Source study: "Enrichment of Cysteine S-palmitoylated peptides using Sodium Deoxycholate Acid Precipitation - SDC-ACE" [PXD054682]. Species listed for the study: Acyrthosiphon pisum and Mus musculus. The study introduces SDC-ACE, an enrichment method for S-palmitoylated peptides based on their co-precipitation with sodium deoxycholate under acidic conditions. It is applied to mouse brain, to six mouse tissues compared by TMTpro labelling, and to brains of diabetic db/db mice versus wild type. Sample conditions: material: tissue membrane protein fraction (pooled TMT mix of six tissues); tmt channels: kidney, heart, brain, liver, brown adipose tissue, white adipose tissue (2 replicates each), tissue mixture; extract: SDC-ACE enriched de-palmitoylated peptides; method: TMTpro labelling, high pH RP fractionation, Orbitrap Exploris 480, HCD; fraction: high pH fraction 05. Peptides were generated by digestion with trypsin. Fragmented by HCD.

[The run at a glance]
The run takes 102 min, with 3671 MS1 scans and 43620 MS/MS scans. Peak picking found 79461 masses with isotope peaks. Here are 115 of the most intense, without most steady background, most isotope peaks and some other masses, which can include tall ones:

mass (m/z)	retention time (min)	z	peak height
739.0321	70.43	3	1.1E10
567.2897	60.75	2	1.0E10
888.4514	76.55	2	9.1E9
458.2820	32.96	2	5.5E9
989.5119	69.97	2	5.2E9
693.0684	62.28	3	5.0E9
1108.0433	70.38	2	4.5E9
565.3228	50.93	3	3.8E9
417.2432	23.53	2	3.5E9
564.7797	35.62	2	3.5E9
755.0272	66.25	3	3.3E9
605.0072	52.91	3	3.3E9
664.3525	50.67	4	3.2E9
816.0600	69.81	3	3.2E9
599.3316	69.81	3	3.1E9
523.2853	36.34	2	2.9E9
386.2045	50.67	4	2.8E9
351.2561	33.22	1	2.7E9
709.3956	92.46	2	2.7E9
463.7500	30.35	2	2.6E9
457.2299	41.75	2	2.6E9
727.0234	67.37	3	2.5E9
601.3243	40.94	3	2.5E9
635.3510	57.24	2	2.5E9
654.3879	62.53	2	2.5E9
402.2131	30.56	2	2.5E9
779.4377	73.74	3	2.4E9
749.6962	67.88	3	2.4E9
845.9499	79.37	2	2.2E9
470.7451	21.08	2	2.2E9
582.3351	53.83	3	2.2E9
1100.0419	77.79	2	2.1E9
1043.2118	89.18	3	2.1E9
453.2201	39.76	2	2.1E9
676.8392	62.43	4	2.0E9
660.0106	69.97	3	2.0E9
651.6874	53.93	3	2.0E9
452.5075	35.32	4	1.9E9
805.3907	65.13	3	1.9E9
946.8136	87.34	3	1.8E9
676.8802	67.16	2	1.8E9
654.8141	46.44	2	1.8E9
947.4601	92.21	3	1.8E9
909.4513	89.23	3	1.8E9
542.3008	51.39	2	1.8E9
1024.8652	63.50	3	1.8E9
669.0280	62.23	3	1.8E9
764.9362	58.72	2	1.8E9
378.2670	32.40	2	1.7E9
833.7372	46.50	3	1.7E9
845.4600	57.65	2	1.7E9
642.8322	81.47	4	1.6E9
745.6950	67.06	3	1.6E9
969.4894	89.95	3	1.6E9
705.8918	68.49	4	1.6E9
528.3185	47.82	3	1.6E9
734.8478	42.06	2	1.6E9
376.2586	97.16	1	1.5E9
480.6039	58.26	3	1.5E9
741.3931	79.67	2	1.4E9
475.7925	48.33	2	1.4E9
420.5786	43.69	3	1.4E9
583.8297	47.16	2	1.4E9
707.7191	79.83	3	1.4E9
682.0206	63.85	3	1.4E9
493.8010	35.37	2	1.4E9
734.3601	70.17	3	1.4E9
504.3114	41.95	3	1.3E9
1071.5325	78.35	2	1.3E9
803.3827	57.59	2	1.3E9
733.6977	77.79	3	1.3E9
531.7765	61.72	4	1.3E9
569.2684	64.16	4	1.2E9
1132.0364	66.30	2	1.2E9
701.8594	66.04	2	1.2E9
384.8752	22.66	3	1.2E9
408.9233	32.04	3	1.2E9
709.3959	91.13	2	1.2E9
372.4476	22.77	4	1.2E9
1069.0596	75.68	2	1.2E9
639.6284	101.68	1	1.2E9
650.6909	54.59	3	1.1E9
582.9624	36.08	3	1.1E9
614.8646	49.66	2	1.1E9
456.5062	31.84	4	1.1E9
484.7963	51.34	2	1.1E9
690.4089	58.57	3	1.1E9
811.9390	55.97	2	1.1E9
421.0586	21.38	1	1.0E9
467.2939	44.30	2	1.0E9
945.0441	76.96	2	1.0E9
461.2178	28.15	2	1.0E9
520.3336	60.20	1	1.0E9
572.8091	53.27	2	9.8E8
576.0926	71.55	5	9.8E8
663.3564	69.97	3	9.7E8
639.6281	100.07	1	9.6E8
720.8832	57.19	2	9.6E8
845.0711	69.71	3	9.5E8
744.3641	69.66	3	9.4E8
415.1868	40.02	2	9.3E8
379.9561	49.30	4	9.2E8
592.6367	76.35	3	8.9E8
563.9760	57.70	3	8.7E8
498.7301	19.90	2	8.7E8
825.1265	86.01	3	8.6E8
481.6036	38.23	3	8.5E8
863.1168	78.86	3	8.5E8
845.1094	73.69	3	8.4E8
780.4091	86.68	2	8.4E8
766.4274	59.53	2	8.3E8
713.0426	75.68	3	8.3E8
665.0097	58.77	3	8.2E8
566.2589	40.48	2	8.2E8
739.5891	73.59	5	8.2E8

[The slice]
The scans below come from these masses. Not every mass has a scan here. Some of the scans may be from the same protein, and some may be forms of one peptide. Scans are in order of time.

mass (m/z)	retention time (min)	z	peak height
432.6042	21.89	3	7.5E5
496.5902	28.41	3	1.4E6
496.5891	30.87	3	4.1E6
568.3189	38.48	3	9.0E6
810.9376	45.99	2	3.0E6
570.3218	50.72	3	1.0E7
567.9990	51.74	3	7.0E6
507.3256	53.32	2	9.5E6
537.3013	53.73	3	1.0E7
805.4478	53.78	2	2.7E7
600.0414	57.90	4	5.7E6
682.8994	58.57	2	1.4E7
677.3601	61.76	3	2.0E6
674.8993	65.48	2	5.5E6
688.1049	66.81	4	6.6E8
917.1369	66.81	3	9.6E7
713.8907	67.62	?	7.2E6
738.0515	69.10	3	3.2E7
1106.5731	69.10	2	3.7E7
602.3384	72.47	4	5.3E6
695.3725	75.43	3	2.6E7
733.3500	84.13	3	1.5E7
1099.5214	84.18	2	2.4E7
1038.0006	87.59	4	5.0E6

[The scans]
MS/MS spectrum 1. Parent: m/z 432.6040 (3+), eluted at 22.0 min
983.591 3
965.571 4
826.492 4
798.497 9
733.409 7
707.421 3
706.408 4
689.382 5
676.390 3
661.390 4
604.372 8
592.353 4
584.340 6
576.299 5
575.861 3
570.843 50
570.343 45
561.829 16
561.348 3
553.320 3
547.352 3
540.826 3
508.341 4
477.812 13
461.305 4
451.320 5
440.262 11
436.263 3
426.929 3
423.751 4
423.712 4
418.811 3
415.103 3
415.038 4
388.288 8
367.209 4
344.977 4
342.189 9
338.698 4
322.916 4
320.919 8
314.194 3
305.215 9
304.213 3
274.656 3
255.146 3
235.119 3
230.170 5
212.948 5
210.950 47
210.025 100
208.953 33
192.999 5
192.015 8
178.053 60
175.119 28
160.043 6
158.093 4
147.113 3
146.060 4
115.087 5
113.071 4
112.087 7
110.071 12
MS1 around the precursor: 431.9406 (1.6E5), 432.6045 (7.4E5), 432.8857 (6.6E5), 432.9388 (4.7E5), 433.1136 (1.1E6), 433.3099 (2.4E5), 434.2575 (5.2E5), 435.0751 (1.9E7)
Ions assigned: Imm-H at 110.07, Imm-R-NH3 at 112.09, a3 at 158.09, y1 at 175.12, y2++ at 304.21, tag ion at 305.22, a4 at 314.19, b4 at 342.19, parent-NH3+++ at 426.93, y5++ at 477.81, y6-NH3++ at 547.35, b8++ at 561.35, y7-NH3++ at 575.86, b6 at 576.30, y8-NH3++ at 604.37, a7 at 661.39, b7 at 689.38
Best match: AGGRPHLK(tmtpro)R
Certainty: good, 95%

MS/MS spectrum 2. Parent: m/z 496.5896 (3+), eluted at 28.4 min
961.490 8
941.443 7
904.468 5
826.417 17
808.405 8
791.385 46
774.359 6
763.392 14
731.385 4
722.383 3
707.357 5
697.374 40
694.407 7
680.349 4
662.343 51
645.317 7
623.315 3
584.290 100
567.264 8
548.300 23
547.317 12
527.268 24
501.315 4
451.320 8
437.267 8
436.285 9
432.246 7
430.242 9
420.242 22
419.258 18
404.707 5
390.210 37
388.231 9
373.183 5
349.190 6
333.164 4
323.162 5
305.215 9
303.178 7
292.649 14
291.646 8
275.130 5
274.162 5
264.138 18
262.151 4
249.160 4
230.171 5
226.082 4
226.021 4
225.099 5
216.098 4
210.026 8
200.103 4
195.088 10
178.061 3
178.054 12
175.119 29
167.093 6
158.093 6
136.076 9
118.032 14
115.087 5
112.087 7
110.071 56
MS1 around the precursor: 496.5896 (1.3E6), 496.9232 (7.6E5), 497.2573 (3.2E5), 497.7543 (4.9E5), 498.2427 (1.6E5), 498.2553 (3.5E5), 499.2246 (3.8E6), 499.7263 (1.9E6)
Ions assigned: Imm-H at 110.07, Imm-R-NH3 at 112.09, y1-NH3 at 158.09, int(GH-CO) at 167.09, y1 at 175.12, int(GH) at 195.09, int(SQ) at 216.10, int(HS) at 225.10, y4++ at 264.14, y5++ at 292.65, y2 at 303.18, tag ion at 305.22, y6++ at 349.19, y3-NH3 at 373.18, y3 at 390.21, y7-H2O++ at 404.71, b1 at 419.26, y4 at 527.27, b2 at 547.32, y5-NH3 at 567.26, y5 at 584.29, b3-NH3 at 645.32, b3 at 662.34, y6-NH3 at 680.35, y6 at 697.37, a4 at 763.39, b4-NH3 at 774.36, b4 at 791.39, y7-H2O at 808.41, y7 at 826.42, b5 at 904.47, y8 at 941.44, b6 at 961.49
Best match: (tmtpro)-NQN(deam)ELGHSQR
Certainty: good, 95%
Runners-up: (tmtpro)-N(deam)QNELGHSQR - speculative, 5%
The fragments leave the site open.

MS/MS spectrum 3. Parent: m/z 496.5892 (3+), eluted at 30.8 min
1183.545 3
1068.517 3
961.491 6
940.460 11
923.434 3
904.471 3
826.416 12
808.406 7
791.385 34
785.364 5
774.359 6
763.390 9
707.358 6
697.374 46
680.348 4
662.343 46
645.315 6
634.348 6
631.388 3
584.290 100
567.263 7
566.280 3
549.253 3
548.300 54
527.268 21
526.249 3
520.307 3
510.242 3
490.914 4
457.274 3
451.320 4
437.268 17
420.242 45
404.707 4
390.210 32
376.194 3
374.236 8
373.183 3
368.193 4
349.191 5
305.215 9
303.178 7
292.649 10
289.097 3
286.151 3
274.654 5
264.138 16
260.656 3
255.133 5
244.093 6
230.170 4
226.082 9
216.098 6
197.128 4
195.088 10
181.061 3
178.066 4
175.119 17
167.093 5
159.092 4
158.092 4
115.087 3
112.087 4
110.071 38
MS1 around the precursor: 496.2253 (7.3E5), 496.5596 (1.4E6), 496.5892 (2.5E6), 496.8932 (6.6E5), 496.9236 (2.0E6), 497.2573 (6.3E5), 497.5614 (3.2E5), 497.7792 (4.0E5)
Same precursor as scan 2, but 2 min later. A modification may sit on another residue here, which would move the fragments between the two sites. Shared peaks include that scan's y3, y4, y4++, y5, y5++, y6, y6++ and y7.
Ions assigned: Imm-H at 110.07, Imm-R-NH3 at 112.09, y1-NH3 at 158.09, int(GH-CO) at 167.09, y1 at 175.12, int(GH) at 195.09, int(SQ) at 216.10, int(NE-H2O) at 226.08, int(NE) at 244.09, y4-H2O++ at 255.13, y4++ at 264.14, y2-NH3 at 286.15, y5++ at 292.65, y2 at 303.18, tag ion at 305.22, y6++ at 349.19, y3-NH3 at 373.18, y3 at 390.21, y7-H2O++ at 404.71, b1 at 420.24, parent-NH3+++ at 490.91, y4-NH3 at 510.24, a2 at 520.31, y9-NH3++ at 526.25, y4 at 527.27, b2 at 548.30, y5-H2O at 566.28, y5-NH3 at 567.26, y5 at 584.29, a3 at 634.35, b3-NH3 at 645.32, b3 at 662.34, y6-NH3 at 680.35, y6 at 697.37, a4 at 763.39, b4-NH3 at 774.36, b4 at 791.39, y7-H2O at 808.41, y7 at 826.42, b5 at 904.47, y8-NH3 at 923.43, y8 at 940.46, b6 at 961.49, y9 at 1068.52
Best match: (tmtpro)-N(deam)QNELGHSQR
Certainty: firm, 99%

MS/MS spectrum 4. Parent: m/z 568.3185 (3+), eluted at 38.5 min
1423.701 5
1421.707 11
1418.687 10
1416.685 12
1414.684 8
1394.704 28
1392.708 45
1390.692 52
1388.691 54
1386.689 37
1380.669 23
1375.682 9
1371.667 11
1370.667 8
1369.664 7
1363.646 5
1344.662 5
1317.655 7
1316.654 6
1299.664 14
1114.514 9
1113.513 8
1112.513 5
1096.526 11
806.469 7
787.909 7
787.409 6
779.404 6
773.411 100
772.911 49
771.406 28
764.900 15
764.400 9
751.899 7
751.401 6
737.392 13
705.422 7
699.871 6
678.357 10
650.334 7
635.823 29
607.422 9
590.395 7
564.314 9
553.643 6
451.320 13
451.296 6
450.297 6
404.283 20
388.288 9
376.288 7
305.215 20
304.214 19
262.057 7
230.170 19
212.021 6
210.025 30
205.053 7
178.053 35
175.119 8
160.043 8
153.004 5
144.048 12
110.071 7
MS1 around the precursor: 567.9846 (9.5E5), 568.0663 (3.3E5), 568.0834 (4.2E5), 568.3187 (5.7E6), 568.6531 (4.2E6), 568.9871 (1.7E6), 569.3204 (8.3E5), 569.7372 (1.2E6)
Ions assigned: y2++ at 304.21, tag ion at 305.22, a1 at 376.29, b1 at 404.28, y1 at 451.32, b2 at 564.31, y2-NH3 at 590.40, y2 at 607.42, y8++ at 650.33, b3 at 678.36, y3-NH3 at 705.42, b4 at 779.40, y4-NH3 at 806.47, b7 at 1096.53, y8 at 1299.66
Best match: (tmtpro)-VC(cam)NTTTDRK(tmtpro)
Certainty: good, 90%

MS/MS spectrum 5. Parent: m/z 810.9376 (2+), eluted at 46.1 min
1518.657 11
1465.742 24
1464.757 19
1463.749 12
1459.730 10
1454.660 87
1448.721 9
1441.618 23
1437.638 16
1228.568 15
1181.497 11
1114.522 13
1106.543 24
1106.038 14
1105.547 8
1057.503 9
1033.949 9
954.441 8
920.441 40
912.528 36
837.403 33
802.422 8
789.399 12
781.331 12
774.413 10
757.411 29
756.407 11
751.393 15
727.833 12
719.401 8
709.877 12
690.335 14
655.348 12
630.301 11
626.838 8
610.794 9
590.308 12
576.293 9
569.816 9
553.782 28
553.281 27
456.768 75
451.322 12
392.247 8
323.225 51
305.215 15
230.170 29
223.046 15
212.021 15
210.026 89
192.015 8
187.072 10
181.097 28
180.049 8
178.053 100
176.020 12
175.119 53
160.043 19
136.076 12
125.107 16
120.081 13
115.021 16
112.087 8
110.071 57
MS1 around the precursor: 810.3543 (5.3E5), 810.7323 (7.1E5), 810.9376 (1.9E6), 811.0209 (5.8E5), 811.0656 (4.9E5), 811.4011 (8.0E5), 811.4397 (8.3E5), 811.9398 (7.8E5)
Ions assigned: Imm-Y at 136.08, tag ion at 305.22, b1 at 392.25, y1 at 451.32, b4 at 719.40, y3-H2O at 756.41, y3 at 774.41, parent-NH3++ at 802.42
Best match: (tmtpro)-SVNNQYC(cam)K(tmtpro)
Certainty: good, 90%

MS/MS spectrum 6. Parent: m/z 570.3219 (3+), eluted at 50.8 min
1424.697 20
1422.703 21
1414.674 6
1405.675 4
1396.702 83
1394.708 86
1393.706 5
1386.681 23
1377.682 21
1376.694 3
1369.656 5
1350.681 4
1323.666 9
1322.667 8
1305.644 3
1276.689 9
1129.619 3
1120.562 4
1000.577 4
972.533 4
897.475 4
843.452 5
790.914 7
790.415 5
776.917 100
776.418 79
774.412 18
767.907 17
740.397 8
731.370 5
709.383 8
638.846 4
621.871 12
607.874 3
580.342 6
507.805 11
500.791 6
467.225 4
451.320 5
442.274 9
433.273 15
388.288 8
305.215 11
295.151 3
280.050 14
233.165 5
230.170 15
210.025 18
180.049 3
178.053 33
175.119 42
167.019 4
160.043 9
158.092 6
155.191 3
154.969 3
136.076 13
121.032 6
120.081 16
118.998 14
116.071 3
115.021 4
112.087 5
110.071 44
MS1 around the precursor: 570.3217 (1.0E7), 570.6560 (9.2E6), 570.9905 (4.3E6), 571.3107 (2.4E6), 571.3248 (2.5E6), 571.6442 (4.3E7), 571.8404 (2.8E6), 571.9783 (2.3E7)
Ions assigned: Imm-R-NH3 at 112.09, Imm-F at 120.08, Imm-Y at 136.08, y1-NH3 at 158.09, y1 at 175.12, tag ion at 305.22, b1 at 433.27, y3 at 467.23, y5++ at 500.79, b2 at 580.34, b5++ at 621.87, y7++ at 638.85, b3 at 709.38, y5 at 1000.58, y6 at 1129.62, y7 at 1276.69
Best match: (tmtpro)-QFETK(tmtpro)YER
Certainty: firm, 99%

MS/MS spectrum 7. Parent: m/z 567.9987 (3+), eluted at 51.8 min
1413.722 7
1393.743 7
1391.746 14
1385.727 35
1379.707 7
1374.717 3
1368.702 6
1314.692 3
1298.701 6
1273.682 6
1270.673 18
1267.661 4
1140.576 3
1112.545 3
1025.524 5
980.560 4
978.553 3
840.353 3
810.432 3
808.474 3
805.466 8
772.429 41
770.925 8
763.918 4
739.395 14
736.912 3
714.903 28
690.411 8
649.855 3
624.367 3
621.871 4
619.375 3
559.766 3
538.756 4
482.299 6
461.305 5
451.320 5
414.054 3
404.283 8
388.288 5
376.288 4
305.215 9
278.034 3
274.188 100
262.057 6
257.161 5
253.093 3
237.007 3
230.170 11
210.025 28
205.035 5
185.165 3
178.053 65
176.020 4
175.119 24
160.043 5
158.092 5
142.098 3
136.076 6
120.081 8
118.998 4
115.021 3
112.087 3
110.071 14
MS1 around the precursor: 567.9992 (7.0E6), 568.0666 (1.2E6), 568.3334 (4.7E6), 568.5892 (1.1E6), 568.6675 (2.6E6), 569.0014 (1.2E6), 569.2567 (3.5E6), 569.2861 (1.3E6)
Ions assigned: Imm-R-NH3 at 112.09, Imm-Y at 136.08, y1-NH3 at 158.09, y1 at 175.12, y2-NH3 at 257.16, y2 at 274.19, tag ion at 305.22, a1 at 376.29, b1 at 404.28, b2 at 461.31, y6++ at 482.30, int(DAK(tmtpro)) at 619.38, b6++ at 621.87, b3 at 624.37, y9++ at 649.86, int(DAK(tmtpro)A) at 690.41, b8++ at 714.90, b4 at 739.40, b5 at 810.43, y9 at 1298.70
Best match: (tmtpro)-VGYDAK(tmtpro)ADVR
Certainty: firm, 99%

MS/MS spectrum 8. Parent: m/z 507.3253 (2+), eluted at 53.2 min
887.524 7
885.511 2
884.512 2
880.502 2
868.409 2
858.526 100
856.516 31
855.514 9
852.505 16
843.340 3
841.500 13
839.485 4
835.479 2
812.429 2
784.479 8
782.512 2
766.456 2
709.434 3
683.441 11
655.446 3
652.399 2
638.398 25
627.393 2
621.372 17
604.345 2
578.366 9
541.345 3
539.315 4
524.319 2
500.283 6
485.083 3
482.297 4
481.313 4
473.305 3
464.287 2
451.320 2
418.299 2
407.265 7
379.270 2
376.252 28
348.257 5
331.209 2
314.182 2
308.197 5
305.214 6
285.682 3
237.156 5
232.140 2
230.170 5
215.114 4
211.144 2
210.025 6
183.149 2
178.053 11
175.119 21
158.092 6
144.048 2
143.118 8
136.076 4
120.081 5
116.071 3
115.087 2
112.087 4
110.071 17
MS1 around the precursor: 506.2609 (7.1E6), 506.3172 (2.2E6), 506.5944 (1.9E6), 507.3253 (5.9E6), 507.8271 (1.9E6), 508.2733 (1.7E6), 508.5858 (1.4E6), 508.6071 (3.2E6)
Ions assigned: Imm-R-NH3 at 112.09, y1-NH3 at 158.09, y1 at 175.12, y2-NH3 at 215.11, y2 at 232.14, tag ion at 305.21, int(PPL) at 308.20, y3-NH3 at 314.18, y3 at 331.21, a1 at 348.26, b1 at 376.25, int(PPLV) at 407.27, int(PPLVG) at 464.29, b2 at 473.31, y5-NH3 at 524.32, y5 at 541.35, y6-NH3 at 621.37, y6 at 638.40, a4 at 655.45, b4 at 683.44, b5 at 782.51
Best match: (tmtpro)-APPLVGR
Certainty: good, 95%

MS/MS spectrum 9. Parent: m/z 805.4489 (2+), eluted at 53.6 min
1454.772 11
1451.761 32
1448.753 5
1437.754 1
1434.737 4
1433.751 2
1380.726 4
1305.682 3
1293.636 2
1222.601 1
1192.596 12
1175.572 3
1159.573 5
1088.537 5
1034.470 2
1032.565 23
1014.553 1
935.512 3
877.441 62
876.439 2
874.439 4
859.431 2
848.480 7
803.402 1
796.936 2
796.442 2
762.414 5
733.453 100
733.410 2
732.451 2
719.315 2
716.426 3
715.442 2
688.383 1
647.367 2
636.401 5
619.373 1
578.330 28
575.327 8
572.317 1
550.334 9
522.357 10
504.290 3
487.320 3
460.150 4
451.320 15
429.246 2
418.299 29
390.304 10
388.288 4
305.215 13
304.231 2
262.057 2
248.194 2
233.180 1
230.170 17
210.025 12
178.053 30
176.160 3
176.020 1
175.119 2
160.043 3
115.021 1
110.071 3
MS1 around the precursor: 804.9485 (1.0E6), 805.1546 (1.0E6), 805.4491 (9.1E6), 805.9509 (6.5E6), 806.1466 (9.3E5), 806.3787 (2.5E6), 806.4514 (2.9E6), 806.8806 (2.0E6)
Ions assigned: tag ion at 305.22, a1 at 390.30, b1 at 418.30, y1 at 451.32, int(C(cam)PSD) at 460.15, y2 at 522.36, a2 at 550.33, b2 at 578.33, y3-NH3 at 619.37, y3 at 636.40, y4-H2O at 715.44, y4-NH3 at 716.43, y4 at 733.45, b4 at 762.41, parent-H2O++ at 796.44, parent-NH3++ at 796.94, y5 at 848.48, b5-H2O at 859.43, b5 at 877.44, y6 at 935.51, y7-H2O at 1014.55, y7 at 1032.57, b7 at 1088.54, b8 at 1159.57, y8-NH3 at 1175.57, y8 at 1192.60
Best match: (tmtpro)-LC(cam)PSDPNAK(tmtpro)
Certainty: firm, 99%

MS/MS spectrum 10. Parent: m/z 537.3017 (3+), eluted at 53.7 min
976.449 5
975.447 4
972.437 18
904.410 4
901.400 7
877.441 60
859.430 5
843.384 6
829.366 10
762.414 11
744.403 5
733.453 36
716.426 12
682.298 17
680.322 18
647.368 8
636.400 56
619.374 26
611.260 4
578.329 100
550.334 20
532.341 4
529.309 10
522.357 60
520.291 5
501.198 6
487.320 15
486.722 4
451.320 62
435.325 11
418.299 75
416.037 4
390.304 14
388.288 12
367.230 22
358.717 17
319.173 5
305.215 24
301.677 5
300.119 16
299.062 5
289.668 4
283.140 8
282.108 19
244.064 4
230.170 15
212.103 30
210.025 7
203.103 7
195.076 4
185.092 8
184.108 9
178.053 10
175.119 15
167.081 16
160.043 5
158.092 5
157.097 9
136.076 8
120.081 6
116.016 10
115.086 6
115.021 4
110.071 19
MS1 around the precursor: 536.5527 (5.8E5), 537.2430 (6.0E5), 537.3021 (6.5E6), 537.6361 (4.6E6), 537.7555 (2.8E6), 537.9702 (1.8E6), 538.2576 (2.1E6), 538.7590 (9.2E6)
The same neutral mass as scan 9, in a different charge state and at about the same time. Recurring here: scan 9's b1, b2, b4, b5, y1, y2, y3 and y4.
Ions assigned: int(PS-CO) at 157.10, int(PS-H2O) at 167.08, int(PN-CO) at 184.11, int(PS) at 185.09, int(PN) at 212.10, int(PSD-H2O) at 282.11, int(PNA) at 283.14, int(PSD) at 300.12, tag ion at 305.22, y4-NH3++ at 358.72, y4++ at 367.23, a1 at 390.30, b1 at 418.30, y1 at 451.32, y2 at 522.36, a2 at 550.33, b2 at 578.33, y3-NH3 at 619.37, y3 at 636.40, y4-NH3 at 716.43, y4 at 733.45, b4-H2O at 744.40, b4 at 762.41, b5-H2O at 859.43, b5 at 877.44
Best match: (tmtpro)-LC(cam)PSDPNAK(tmtpro)
Certainty: firm, 99%

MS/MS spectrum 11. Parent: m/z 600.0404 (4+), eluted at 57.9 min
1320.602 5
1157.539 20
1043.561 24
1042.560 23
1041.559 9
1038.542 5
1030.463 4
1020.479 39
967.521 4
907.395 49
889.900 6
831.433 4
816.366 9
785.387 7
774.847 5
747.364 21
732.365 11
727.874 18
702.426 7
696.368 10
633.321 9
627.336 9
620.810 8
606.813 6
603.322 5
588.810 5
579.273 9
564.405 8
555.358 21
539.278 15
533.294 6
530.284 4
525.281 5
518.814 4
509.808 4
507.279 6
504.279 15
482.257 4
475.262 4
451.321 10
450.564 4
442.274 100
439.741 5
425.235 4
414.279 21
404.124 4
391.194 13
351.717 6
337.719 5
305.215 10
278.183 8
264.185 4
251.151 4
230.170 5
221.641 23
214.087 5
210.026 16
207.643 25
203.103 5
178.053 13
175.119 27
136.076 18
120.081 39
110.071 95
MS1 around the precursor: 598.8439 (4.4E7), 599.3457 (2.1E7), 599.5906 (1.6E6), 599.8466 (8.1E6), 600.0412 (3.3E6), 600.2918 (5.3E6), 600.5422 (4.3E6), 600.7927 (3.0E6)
Ions assigned: Imm-H at 110.07, Imm-F at 120.08, Imm-Y at 136.08, y1 at 175.12, b1++ at 221.64, int(HL) at 251.15, b2++ at 278.18, tag ion at 305.22, b3++ at 351.72, y3 at 391.19, int(C(cam)NE) at 404.12, a1 at 414.28, b4++ at 425.24, b1 at 442.27, b5++ at 482.26, y4 at 504.28, b6++ at 539.28, b2 at 555.36, y9++ at 579.27, b7++ at 620.81, y5 at 633.32, b3 at 702.43, y6 at 747.36, y12++ at 774.85, y7 at 907.40, y8 at 1020.48, y9 at 1157.54, y10 at 1320.60
Best match: (tmtpro)-HIFM(ox)NNYHLC(cam)NEISER
Certainty: firm, 99%

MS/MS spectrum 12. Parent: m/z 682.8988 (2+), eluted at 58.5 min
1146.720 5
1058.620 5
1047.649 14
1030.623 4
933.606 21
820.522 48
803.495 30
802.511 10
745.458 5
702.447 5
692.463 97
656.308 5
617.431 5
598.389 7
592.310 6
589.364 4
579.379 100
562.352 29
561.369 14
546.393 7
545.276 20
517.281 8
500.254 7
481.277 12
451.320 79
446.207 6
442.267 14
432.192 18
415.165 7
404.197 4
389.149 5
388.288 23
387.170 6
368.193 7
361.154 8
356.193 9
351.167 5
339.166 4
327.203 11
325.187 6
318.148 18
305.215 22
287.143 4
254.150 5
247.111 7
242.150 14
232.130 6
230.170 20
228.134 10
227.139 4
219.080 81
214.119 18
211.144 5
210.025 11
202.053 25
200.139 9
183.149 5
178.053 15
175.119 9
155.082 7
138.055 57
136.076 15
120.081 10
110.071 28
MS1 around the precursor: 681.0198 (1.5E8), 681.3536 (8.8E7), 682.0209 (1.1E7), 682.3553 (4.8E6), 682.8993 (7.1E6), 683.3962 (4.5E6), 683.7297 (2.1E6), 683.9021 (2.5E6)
Ions assigned: b2-CH4SO at 155.08, int(NL-CO) at 200.14, int(VN) at 214.12, b2 at 219.08, int(NL) at 228.13, int(LQ) at 242.15, int(M(ox)V) at 247.11, b3-CH4SO at 254.15, tag ion at 305.22, b3 at 318.15, int(VNL) at 327.20, int(NLQ) at 356.19, int(M(ox)VN) at 361.15, b4-CH4SO at 368.19, a4 at 404.20, b4-NH3 at 415.17, b4 at 432.19, y1 at 451.32, b5-CH4SO at 481.28, a5 at 517.28, b5 at 545.28, y2-H2O at 561.37, y2-NH3 at 562.35, y2 at 579.38, b6-NH3 at 656.31, y3 at 692.46, y4-H2O at 802.51, y4-NH3 at 803.50, y4 at 820.52, y5 at 933.61, y6-NH3 at 1030.62, y6 at 1047.65, y7 at 1146.72
Best match: AM(ox)VNLQIQK(tmtpro)
Certainty: firm, 99%

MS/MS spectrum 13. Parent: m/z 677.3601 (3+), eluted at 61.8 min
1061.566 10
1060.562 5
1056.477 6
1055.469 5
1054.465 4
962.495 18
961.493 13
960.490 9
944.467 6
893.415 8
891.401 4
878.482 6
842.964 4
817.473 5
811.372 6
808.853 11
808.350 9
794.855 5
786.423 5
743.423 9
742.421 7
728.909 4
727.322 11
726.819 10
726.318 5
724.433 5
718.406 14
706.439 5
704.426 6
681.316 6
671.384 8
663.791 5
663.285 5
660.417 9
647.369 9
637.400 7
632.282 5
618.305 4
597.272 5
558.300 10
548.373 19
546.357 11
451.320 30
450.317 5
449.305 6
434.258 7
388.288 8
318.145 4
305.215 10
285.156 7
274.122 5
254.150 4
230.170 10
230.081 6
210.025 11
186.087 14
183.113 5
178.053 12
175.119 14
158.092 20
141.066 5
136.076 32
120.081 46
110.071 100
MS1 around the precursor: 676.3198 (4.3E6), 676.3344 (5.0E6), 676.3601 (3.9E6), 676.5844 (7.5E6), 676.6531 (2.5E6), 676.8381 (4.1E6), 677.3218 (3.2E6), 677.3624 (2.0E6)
Ions assigned: tag ion at 305.22, b1 at 434.26, y1 at 451.32, y2 at 637.40, b3 at 647.37, b4 at 718.41, y3 at 724.43, b5 at 817.47
Best match: (tmtpro)-EVNAVNC(cam)NTSWK(tmtpro)
Certainty: good, 90%

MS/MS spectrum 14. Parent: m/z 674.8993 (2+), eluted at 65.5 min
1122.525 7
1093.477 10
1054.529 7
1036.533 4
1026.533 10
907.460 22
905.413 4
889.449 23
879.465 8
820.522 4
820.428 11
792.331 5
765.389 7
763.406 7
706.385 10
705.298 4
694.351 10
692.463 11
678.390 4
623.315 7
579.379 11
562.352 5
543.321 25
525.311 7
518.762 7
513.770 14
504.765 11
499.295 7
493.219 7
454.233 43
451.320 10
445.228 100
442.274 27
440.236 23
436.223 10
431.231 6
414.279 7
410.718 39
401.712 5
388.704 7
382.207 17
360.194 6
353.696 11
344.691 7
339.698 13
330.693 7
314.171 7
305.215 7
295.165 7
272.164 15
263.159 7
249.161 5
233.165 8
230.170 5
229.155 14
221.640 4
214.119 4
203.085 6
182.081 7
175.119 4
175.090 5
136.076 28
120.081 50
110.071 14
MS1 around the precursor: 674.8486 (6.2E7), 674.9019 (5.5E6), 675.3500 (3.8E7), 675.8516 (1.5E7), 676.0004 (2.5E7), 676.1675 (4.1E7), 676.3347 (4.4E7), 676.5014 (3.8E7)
Against scan 12, this peptide measures about 16.00 Da lighter. Shared peaks include scan 12's y1, y2, y3 and y4. Shifted by that mass: scan 12's b2 to 203.09.
Ions assigned: a2 at 175.09, b2 at 203.09, tag ion at 305.22, y1 at 451.32, y2-NH3 at 562.35, y2 at 579.38, y3 at 692.46, y4 at 820.52
Best match: AMVNLQIQK(tmtpro)
Certainty: fair, 75%
Runners-up: something unlisted - speculative, 25%

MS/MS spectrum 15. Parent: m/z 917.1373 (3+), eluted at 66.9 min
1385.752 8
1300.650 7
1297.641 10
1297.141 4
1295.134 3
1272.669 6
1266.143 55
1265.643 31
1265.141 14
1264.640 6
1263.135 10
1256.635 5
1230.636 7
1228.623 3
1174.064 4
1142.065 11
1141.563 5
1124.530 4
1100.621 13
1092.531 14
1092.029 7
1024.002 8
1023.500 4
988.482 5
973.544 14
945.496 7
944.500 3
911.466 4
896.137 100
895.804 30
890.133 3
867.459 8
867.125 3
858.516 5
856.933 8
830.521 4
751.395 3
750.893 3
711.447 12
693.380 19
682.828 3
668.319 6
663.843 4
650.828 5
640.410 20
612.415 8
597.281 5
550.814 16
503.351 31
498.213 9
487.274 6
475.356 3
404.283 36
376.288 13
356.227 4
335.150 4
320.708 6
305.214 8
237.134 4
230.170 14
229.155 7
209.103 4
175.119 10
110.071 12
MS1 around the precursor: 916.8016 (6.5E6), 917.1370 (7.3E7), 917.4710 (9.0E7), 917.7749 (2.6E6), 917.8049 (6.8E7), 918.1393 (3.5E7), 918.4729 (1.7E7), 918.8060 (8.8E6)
Ions assigned: Imm-H at 110.07, y1 at 175.12, tag ion at 305.21, b3++ at 320.71, y2 at 335.15, b4++ at 356.23, a1 at 376.29, b1 at 404.28, a2 at 475.36, b6++ at 487.27, y3 at 498.21, b2 at 503.35, y6++ at 550.81, y4 at 597.28, a3 at 612.42, b3 at 640.41, y5 at 668.32, b9++ at 682.83, y9++ at 693.38, b4 at 711.45, y10++ at 750.89, y10++ M+1 at 751.40, a5 at 830.52, b5 at 858.52, parent-CH4SO+++ at 895.80, parent-NH3+++ at 911.47, b6 at 973.54, y6 at 1100.62, y8 at 1272.67, b9-CH4SO at 1300.65, y9 at 1385.75
Best match: (tmtpro)-VVHAFDM(ox)EDLGDK(tmtpro)AVYC(cam)R
Certainty: firm, 99%

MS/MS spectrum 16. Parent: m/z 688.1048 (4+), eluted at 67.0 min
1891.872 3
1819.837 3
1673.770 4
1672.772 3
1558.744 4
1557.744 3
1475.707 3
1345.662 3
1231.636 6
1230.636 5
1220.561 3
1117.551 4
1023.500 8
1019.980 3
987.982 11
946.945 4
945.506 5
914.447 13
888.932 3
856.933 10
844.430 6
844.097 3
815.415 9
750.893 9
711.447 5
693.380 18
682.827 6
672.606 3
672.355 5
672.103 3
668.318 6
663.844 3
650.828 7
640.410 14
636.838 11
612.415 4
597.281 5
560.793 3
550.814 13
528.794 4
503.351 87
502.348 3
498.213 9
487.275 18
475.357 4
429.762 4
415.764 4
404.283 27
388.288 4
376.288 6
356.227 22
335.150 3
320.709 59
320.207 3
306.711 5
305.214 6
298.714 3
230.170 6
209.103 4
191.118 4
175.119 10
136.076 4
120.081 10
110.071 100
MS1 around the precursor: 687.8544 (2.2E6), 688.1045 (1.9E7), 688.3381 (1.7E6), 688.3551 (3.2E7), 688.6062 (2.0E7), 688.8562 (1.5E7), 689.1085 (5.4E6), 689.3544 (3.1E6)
The same neutral mass as scan 15, in a different charge state and at about the same time. Shared peaks include scan 15's y1, y2, y3, y4, y5, y6++, y9++ and y10++.
Ions assigned: Imm-H at 110.07, Imm-F at 120.08, Imm-Y at 136.08, y1 at 175.12, int(HA) at 209.10, tag ion at 305.21, b3++ at 320.71, y2 at 335.15, b4++ at 356.23, a1 at 376.29, b1 at 404.28, b5++ at 429.76, a2 at 475.36, b6++ at 487.28, y3 at 498.21, b2 at 503.35, y6++ at 550.81, b7++ at 560.79, y4 at 597.28, a3 at 612.42, y8++ at 636.84, b3 at 640.41, y5 at 668.32, parent-CH4SO++++ at 672.10, parent-CH4SO++++ M+1 at 672.36, parent-CH4SO++++ M+2 at 672.61, b9++ at 682.83, y9++ at 693.38, b4 at 711.45, y10++ at 750.89, y11++ at 815.42, y12-CH4SO++ at 856.93, y12++ at 888.93, y14-CH4SO++ at 987.98, y14++ at 1019.98, y13 at 1891.87
Best match: (tmtpro)-VVHAFDM(ox)EDLGDK(tmtpro)AVYC(cam)R
Certainty: firm, 99%

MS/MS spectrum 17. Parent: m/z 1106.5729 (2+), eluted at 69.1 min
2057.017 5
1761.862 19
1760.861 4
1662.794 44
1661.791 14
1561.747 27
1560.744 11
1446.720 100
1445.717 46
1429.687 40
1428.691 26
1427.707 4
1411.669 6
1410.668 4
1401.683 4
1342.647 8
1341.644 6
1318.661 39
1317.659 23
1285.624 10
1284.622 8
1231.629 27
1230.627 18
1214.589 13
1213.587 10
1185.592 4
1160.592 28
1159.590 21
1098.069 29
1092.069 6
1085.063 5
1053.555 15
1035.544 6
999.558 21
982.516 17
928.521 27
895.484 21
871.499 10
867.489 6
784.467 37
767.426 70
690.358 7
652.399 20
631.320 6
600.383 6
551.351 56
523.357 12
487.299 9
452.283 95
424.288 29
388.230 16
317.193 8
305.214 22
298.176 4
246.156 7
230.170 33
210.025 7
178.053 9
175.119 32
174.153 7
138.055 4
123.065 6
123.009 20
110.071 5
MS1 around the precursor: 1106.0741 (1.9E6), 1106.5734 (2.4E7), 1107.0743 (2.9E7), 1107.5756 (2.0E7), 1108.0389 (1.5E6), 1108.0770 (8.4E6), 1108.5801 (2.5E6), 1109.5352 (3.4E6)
Ions assigned: y1 at 175.12, y2 at 246.16, int(PSL) at 298.18, tag ion at 305.21, y3 at 317.19, y4 at 388.23, a1 at 424.29, b1 at 452.28, y5 at 487.30, a2 at 523.36, b2 at 551.35, y6 at 600.38, b3 at 652.40, b4 at 767.43, y8 at 784.47, a5 at 867.49, y9 at 871.50, b5 at 895.48, y10 at 928.52, b6 at 982.52, y11 at 999.56, b7-H2O at 1035.54, b7 at 1053.56, parent-NH3++ at 1098.07, y12 at 1159.59, y12 M+1 at 1160.59, a8 at 1185.59, b8 at 1213.59, b8 M+1 at 1214.59, y13 at 1230.63, y13 M+1 at 1231.63, b9 at 1284.62, b9 M+1 at 1285.62, y14 at 1317.66, b10 at 1341.64, b10 M+1 at 1342.65, b11-H2O at 1410.67, b11-H2O M+1 at 1411.67, y15-H2O at 1427.71, y15 at 1445.72, y16 at 1560.74, y17 at 1661.79, y18 at 1760.86
Best match: (tmtpro)-FVTDQSAC(cam)AGSPSLVAAAR
Certainty: firm, 99%

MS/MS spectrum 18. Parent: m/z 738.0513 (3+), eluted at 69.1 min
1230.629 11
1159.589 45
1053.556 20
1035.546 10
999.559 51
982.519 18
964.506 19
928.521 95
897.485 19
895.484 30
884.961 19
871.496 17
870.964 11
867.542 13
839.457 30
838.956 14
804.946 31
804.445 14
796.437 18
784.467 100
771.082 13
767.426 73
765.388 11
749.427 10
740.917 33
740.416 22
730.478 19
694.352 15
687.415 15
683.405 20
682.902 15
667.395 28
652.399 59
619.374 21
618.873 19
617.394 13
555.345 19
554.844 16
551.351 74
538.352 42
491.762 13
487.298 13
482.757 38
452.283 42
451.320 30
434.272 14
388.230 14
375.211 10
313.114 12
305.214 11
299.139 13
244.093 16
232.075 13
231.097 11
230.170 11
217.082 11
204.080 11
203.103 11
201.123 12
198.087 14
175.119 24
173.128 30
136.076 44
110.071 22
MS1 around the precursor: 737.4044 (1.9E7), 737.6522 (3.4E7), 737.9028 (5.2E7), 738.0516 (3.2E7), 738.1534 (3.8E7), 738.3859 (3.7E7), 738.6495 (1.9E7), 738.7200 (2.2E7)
The same neutral mass as scan 17, at another charge and at about the same time. Shared peaks include scan 17's y4, y5, y8, y9, y10, y11, y12 and y13.
Ions assigned: int(VT-CO) at 173.13, y1 at 175.12, int(VT) at 201.12, int(AC(cam)-CO) at 204.08, int(TD) at 217.08, int(AC(cam)) at 232.08, int(DQ) at 244.09, tag ion at 305.21, y4 at 388.23, b1 at 452.28, y5 at 487.30, b2 at 551.35, b3 at 652.40, y7 at 687.42, b4 at 767.43, y8 at 784.47, y9 at 871.50, b5 at 895.48, y10 at 928.52, b6-H2O at 964.51, b6 at 982.52, y11 at 999.56, b7-H2O at 1035.55, b7 at 1053.56, y12 at 1159.59, y13 at 1230.63
Best match: (tmtpro)-FVTDQSAC(cam)AGSPSLVAAAR
Certainty: firm, 99%

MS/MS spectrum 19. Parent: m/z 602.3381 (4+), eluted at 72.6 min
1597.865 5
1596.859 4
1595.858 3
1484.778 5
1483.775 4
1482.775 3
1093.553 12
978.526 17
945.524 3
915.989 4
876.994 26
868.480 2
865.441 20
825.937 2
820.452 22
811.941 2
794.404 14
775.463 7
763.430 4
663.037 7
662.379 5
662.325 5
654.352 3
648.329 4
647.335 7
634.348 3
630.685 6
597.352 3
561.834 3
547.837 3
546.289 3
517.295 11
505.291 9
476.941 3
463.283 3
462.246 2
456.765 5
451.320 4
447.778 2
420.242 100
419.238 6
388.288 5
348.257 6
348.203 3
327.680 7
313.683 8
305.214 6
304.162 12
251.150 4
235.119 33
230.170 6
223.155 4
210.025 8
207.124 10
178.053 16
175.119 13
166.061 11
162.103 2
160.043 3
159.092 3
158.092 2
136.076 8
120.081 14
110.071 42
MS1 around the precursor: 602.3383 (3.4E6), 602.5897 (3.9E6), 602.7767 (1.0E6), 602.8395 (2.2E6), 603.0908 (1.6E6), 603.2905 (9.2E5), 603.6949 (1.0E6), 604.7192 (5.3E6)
Ions assigned: Imm-H at 110.07, Imm-F at 120.08, y1-NH3 at 158.09, y1 at 175.12, int(PH-CO) at 207.12, int(HL-CO) at 223.16, int(PH) at 235.12, int(HL) at 251.15, y2 at 304.16, tag ion at 305.21, b3++ at 327.68, int(PHL) at 348.20, b1 at 420.24, int(PHLN) at 462.25, b7+++ at 476.94, b2 at 517.30, y4 at 546.29, y13+++ at 630.69, y5 at 647.34, b3 at 654.35, int(NK(tmtpro)D) at 662.38, y14+++ at 663.04, y10++ at 763.43, int(LNK(tmtpro)D) at 775.46, y6 at 794.40, y11-NH3++ at 811.94, y11++ at 820.45, y7 at 865.44, y12-NH3++ at 868.48, y12++ at 876.99, y13++ at 945.52, y8 at 978.53, y9 at 1093.55
Best match: (tmtpro)-DPHLNK(tmtpro)DLAFTLEER
Certainty: firm, 99%

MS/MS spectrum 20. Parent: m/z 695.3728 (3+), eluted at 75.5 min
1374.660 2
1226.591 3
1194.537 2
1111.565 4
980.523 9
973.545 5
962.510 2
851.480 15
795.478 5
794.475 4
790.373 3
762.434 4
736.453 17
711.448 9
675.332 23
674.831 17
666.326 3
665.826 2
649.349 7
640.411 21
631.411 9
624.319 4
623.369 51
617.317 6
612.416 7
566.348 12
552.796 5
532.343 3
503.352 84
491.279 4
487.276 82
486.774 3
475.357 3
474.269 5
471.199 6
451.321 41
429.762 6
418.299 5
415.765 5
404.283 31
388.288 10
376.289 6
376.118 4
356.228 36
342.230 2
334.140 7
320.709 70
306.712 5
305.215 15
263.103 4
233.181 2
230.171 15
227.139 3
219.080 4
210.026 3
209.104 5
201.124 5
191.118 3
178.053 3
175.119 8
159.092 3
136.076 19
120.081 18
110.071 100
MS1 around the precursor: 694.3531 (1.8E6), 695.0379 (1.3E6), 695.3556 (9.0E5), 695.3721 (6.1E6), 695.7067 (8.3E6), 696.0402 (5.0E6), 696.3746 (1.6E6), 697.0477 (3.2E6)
Relative to scan 15, this peptide measures about 665.29 Da lighter. Shared peaks include scan 15's b1, b2, b3, b3++, b4, b4++, b6 and b6++.
Ions assigned: Imm-H at 110.07, Imm-F at 120.08, int(HA) at 209.10, int(FD) at 263.10, tag ion at 305.22, b3++ at 320.71, int(AFD) at 334.14, b4++ at 356.23, int(DME) at 376.12, a1 at 376.29, b1 at 404.28, b5++ at 429.76, y1 at 451.32, int(HAFD) at 471.20, a2 at 475.36, b6++ at 487.28, b2 at 503.35, b7++ at 552.80, y2 at 566.35, a3 at 612.42, b8++ at 617.32, y3 at 623.37, b3 at 640.41, b9-H2O++ at 665.83, b9-H2O++ M+1 at 666.33, b9++ at 674.83, b9++ M+1 at 675.33, b4 at 711.45, y4 at 736.45, y5 at 851.48, y6-H2O at 962.51, b6 at 973.55, y6 at 980.52, y7 at 1111.57, y8 at 1226.59
Best match: (tmtpro)-VVHAFDMEDLGDK(tmtpro)
Certainty: firm, 99%

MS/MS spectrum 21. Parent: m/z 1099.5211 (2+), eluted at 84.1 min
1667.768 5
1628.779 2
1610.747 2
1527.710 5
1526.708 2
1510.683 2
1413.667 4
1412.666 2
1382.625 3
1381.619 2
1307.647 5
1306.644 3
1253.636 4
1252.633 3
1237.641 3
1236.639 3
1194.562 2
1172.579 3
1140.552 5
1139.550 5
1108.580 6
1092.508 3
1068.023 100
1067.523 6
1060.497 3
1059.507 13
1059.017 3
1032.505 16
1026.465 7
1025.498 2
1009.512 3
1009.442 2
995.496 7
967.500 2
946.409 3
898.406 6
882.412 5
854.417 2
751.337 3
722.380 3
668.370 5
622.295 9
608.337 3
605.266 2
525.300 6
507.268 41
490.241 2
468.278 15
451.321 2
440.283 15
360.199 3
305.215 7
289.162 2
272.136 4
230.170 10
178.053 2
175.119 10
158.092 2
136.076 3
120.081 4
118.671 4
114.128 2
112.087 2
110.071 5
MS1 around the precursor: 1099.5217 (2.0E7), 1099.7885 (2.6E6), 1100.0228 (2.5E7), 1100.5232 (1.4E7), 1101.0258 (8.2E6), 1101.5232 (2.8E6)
Ions assigned: Imm-R-NH3 at 112.09, Imm-F at 120.08, Imm-Y at 136.08, y1-NH3 at 158.09, y1 at 175.12, y2-NH3 at 272.14, y2 at 289.16, tag ion at 305.22, y3 at 360.20, a1 at 440.28, b1 at 468.28, y4-NH3 at 490.24, y4 at 507.27, b2 at 525.30, y5-NH3 at 605.27, b3-CH4SO at 608.34, y5 at 622.30, b4-CH4SO at 722.38, y6 at 751.34, b5-CH4SO at 882.41, y7 at 898.41, b5 at 946.41, b6-CH4SO at 995.50, y8-NH3 at 1009.44, y8 at 1026.47, parent-CH4SO++ at 1067.52, b7-CH4SO at 1108.58, y9 at 1139.55, y9 M+1 at 1140.55, b7 at 1172.58, b8-CH4SO at 1236.64, b8-CH4SO M+1 at 1237.64, y10 at 1252.63, y10 M+1 at 1253.64, y11 at 1412.67, y12 at 1526.71
Best match: (tmtpro)-YGM(ox)NC(cam)LIQFEDFANR
Certainty: firm, 99%

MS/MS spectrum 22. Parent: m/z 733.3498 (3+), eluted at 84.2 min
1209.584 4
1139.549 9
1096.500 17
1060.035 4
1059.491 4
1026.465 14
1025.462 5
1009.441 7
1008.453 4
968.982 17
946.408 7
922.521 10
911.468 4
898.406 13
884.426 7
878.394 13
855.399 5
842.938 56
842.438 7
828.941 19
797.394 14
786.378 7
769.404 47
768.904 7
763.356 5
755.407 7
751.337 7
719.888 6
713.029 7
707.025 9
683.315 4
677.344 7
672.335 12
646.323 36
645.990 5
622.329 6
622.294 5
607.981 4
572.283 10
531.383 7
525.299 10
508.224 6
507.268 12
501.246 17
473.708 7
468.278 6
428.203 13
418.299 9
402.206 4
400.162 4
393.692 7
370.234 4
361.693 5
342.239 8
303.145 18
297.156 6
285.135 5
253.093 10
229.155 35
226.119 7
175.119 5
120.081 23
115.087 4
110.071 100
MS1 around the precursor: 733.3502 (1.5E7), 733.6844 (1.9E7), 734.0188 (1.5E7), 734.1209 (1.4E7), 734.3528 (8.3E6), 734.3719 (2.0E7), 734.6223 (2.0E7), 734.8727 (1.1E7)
Same neutral mass as scan 21, in a different charge state and at about the same time. The peaks in common include scan 21's b5, y1, y4, y5, y6, y7, y8 and y9.
Ions assigned: Imm-F at 120.08, y1 at 175.12, b1 at 468.28, y4 at 507.27, b2 at 525.30, y5 at 622.29, b3 at 672.34, y6 at 751.34, b4 at 786.38, y7 at 898.41, b5 at 946.41, y8-H2O at 1008.45, y8-NH3 at 1009.44, y8 at 1026.47, b6 at 1059.49, y9 at 1139.55
Best match: (tmtpro)-YGM(ox)NC(cam)LIQFEDFANR
Certainty: firm, 99%

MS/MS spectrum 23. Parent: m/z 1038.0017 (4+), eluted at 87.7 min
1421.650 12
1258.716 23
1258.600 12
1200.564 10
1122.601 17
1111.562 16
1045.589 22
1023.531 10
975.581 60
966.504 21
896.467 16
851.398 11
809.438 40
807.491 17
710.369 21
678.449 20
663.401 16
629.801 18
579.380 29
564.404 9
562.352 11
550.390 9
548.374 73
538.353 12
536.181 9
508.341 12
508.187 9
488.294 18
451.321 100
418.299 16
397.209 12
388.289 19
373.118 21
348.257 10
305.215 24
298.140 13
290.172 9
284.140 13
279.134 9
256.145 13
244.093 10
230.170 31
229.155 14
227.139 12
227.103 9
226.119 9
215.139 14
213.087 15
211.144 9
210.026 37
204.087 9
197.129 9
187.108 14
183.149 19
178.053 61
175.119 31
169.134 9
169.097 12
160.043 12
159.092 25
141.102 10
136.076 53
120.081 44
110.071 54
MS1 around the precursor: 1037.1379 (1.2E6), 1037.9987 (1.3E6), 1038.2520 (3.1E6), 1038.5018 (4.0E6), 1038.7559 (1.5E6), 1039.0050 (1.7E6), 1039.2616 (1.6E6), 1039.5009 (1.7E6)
Ions assigned: Imm-F at 120.08, Imm-Y at 136.08, Imm-W at 159.09, int(PAE) at 298.14, tag ion at 305.22, int(PDC(cam)) at 373.12, int(PAEV) at 397.21, y1 at 451.32, y6++ at 488.29, int(PDC(cam)Y) at 536.18, y2-NH3 at 562.35, y2 at 579.38, y3 at 678.45, b3 at 710.37, y4 at 807.49, b4 at 809.44, b5 at 896.47, y6 at 975.58, b7 at 1111.56, b8 at 1258.60, y8 at 1258.72, b9 at 1421.65
Best match: (tmtpro)-EEFVSSQM(ox)YSTNYDQILPDC(cam)YPWPAEVQK(tmtpro)
Certainty: good, 90%

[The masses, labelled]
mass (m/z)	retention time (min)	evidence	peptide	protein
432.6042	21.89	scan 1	AGGRPHLK(tmtpro)R	Plppr2
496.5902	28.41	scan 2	(tmtpro)-NQN(deam)ELGHSQR (site uncertain)	Sfxn2
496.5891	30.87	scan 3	(tmtpro)-N(deam)QNELGHSQR	Sfxn2
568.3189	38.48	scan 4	(tmtpro)-VC(cam)NTTTDRK(tmtpro)	Itpr2
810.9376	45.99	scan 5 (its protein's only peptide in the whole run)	(tmtpro)-SVNNQYC(cam)K(tmtpro)	Ptpn3 (rests on one peptide)
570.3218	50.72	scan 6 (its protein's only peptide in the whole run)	(tmtpro)-QFETK(tmtpro)YER	Mttp (rests on one peptide)
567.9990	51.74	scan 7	(tmtpro)-VGYDAK(tmtpro)ADVR	Slc25a19
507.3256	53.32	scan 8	(tmtpro)-APPLVGR	Sfxn2
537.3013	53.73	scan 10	(tmtpro)-LC(cam)PSDPNAK(tmtpro)	Slc25a19
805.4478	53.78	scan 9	(tmtpro)-LC(cam)PSDPNAK(tmtpro)	Slc25a19
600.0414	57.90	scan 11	(tmtpro)-HIFM(ox)NNYHLC(cam)NEISER	Itpr2
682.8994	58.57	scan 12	AM(ox)VNLQIQK(tmtpro)	Cisd1
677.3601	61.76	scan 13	(tmtpro)-EVNAVNC(cam)NTSWK(tmtpro)	Itpr2
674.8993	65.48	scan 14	AMVNLQIQK(tmtpro) (uncertain)	Cisd1, if the peptide is right
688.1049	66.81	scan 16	(tmtpro)-VVHAFDM(ox)EDLGDK(tmtpro)AVYC(cam)R	Cisd1
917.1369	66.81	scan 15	(tmtpro)-VVHAFDM(ox)EDLGDK(tmtpro)AVYC(cam)R	Cisd1
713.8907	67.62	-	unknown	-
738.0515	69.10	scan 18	(tmtpro)-FVTDQSAC(cam)AGSPSLVAAAR	Plppr2
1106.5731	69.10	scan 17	(tmtpro)-FVTDQSAC(cam)AGSPSLVAAAR	Plppr2
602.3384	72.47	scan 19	(tmtpro)-DPHLNK(tmtpro)DLAFTLEER	Me1
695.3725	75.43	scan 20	(tmtpro)-VVHAFDMEDLGDK(tmtpro)	Cisd1
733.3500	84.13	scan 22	(tmtpro)-YGM(ox)NC(cam)LIQFEDFANR	Me1
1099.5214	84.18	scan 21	(tmtpro)-YGM(ox)NC(cam)LIQFEDFANR	Me1
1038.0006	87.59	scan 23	(tmtpro)-EEFVSSQM(ox)YSTNYDQILPDC(cam)YPWPAEVQK(tmtpro)	Me1

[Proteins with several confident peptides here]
- Scans 1, 17 and 18: 2 peptides of Phospholipid phosphatase-related protein type 2 (Plppr2, Q8VCY8). These scans cover residues 2-10 and 184-202 of its 343 residues.
- Scans 2, 3 and 8: 2 peptides of Sideroflexin-2 (Sfxn2, Q925N2). These scans cover residues 171-177 and 210-219 of its 322 residues.
- Scans 4, 11 and 13: 3 peptides of Inositol 1,4,5-trisphosphate-gated calcium channel ITPR2 (Itpr2, Q9Z329). These scans cover residues 208-219, 1276-1291 and 1461-1469 of its 2701 residues.
- Scans 7, 9 and 10: 2 peptides of Mitochondrial thiamine pyrophosphate carrier (Slc25a19, Q9DAM5). These scans cover residues 2-11 and 50-58 of its 318 residues.
- Scans 12, 15, 16 and 20: 3 peptides of CDGSH iron-sulfur domain-containing protein 1 (Cisd1, Q91WS0). These scans cover residues 43-51 and 56-73 of its 108 residues. Scan 14 may belong here too.
- Scans 19, 21, 22 and 23: 3 peptides of NADP-dependent malic enzyme (Me1, P06801). These scans cover residues 21-35, 236-250 and 537-565 of its 572 residues.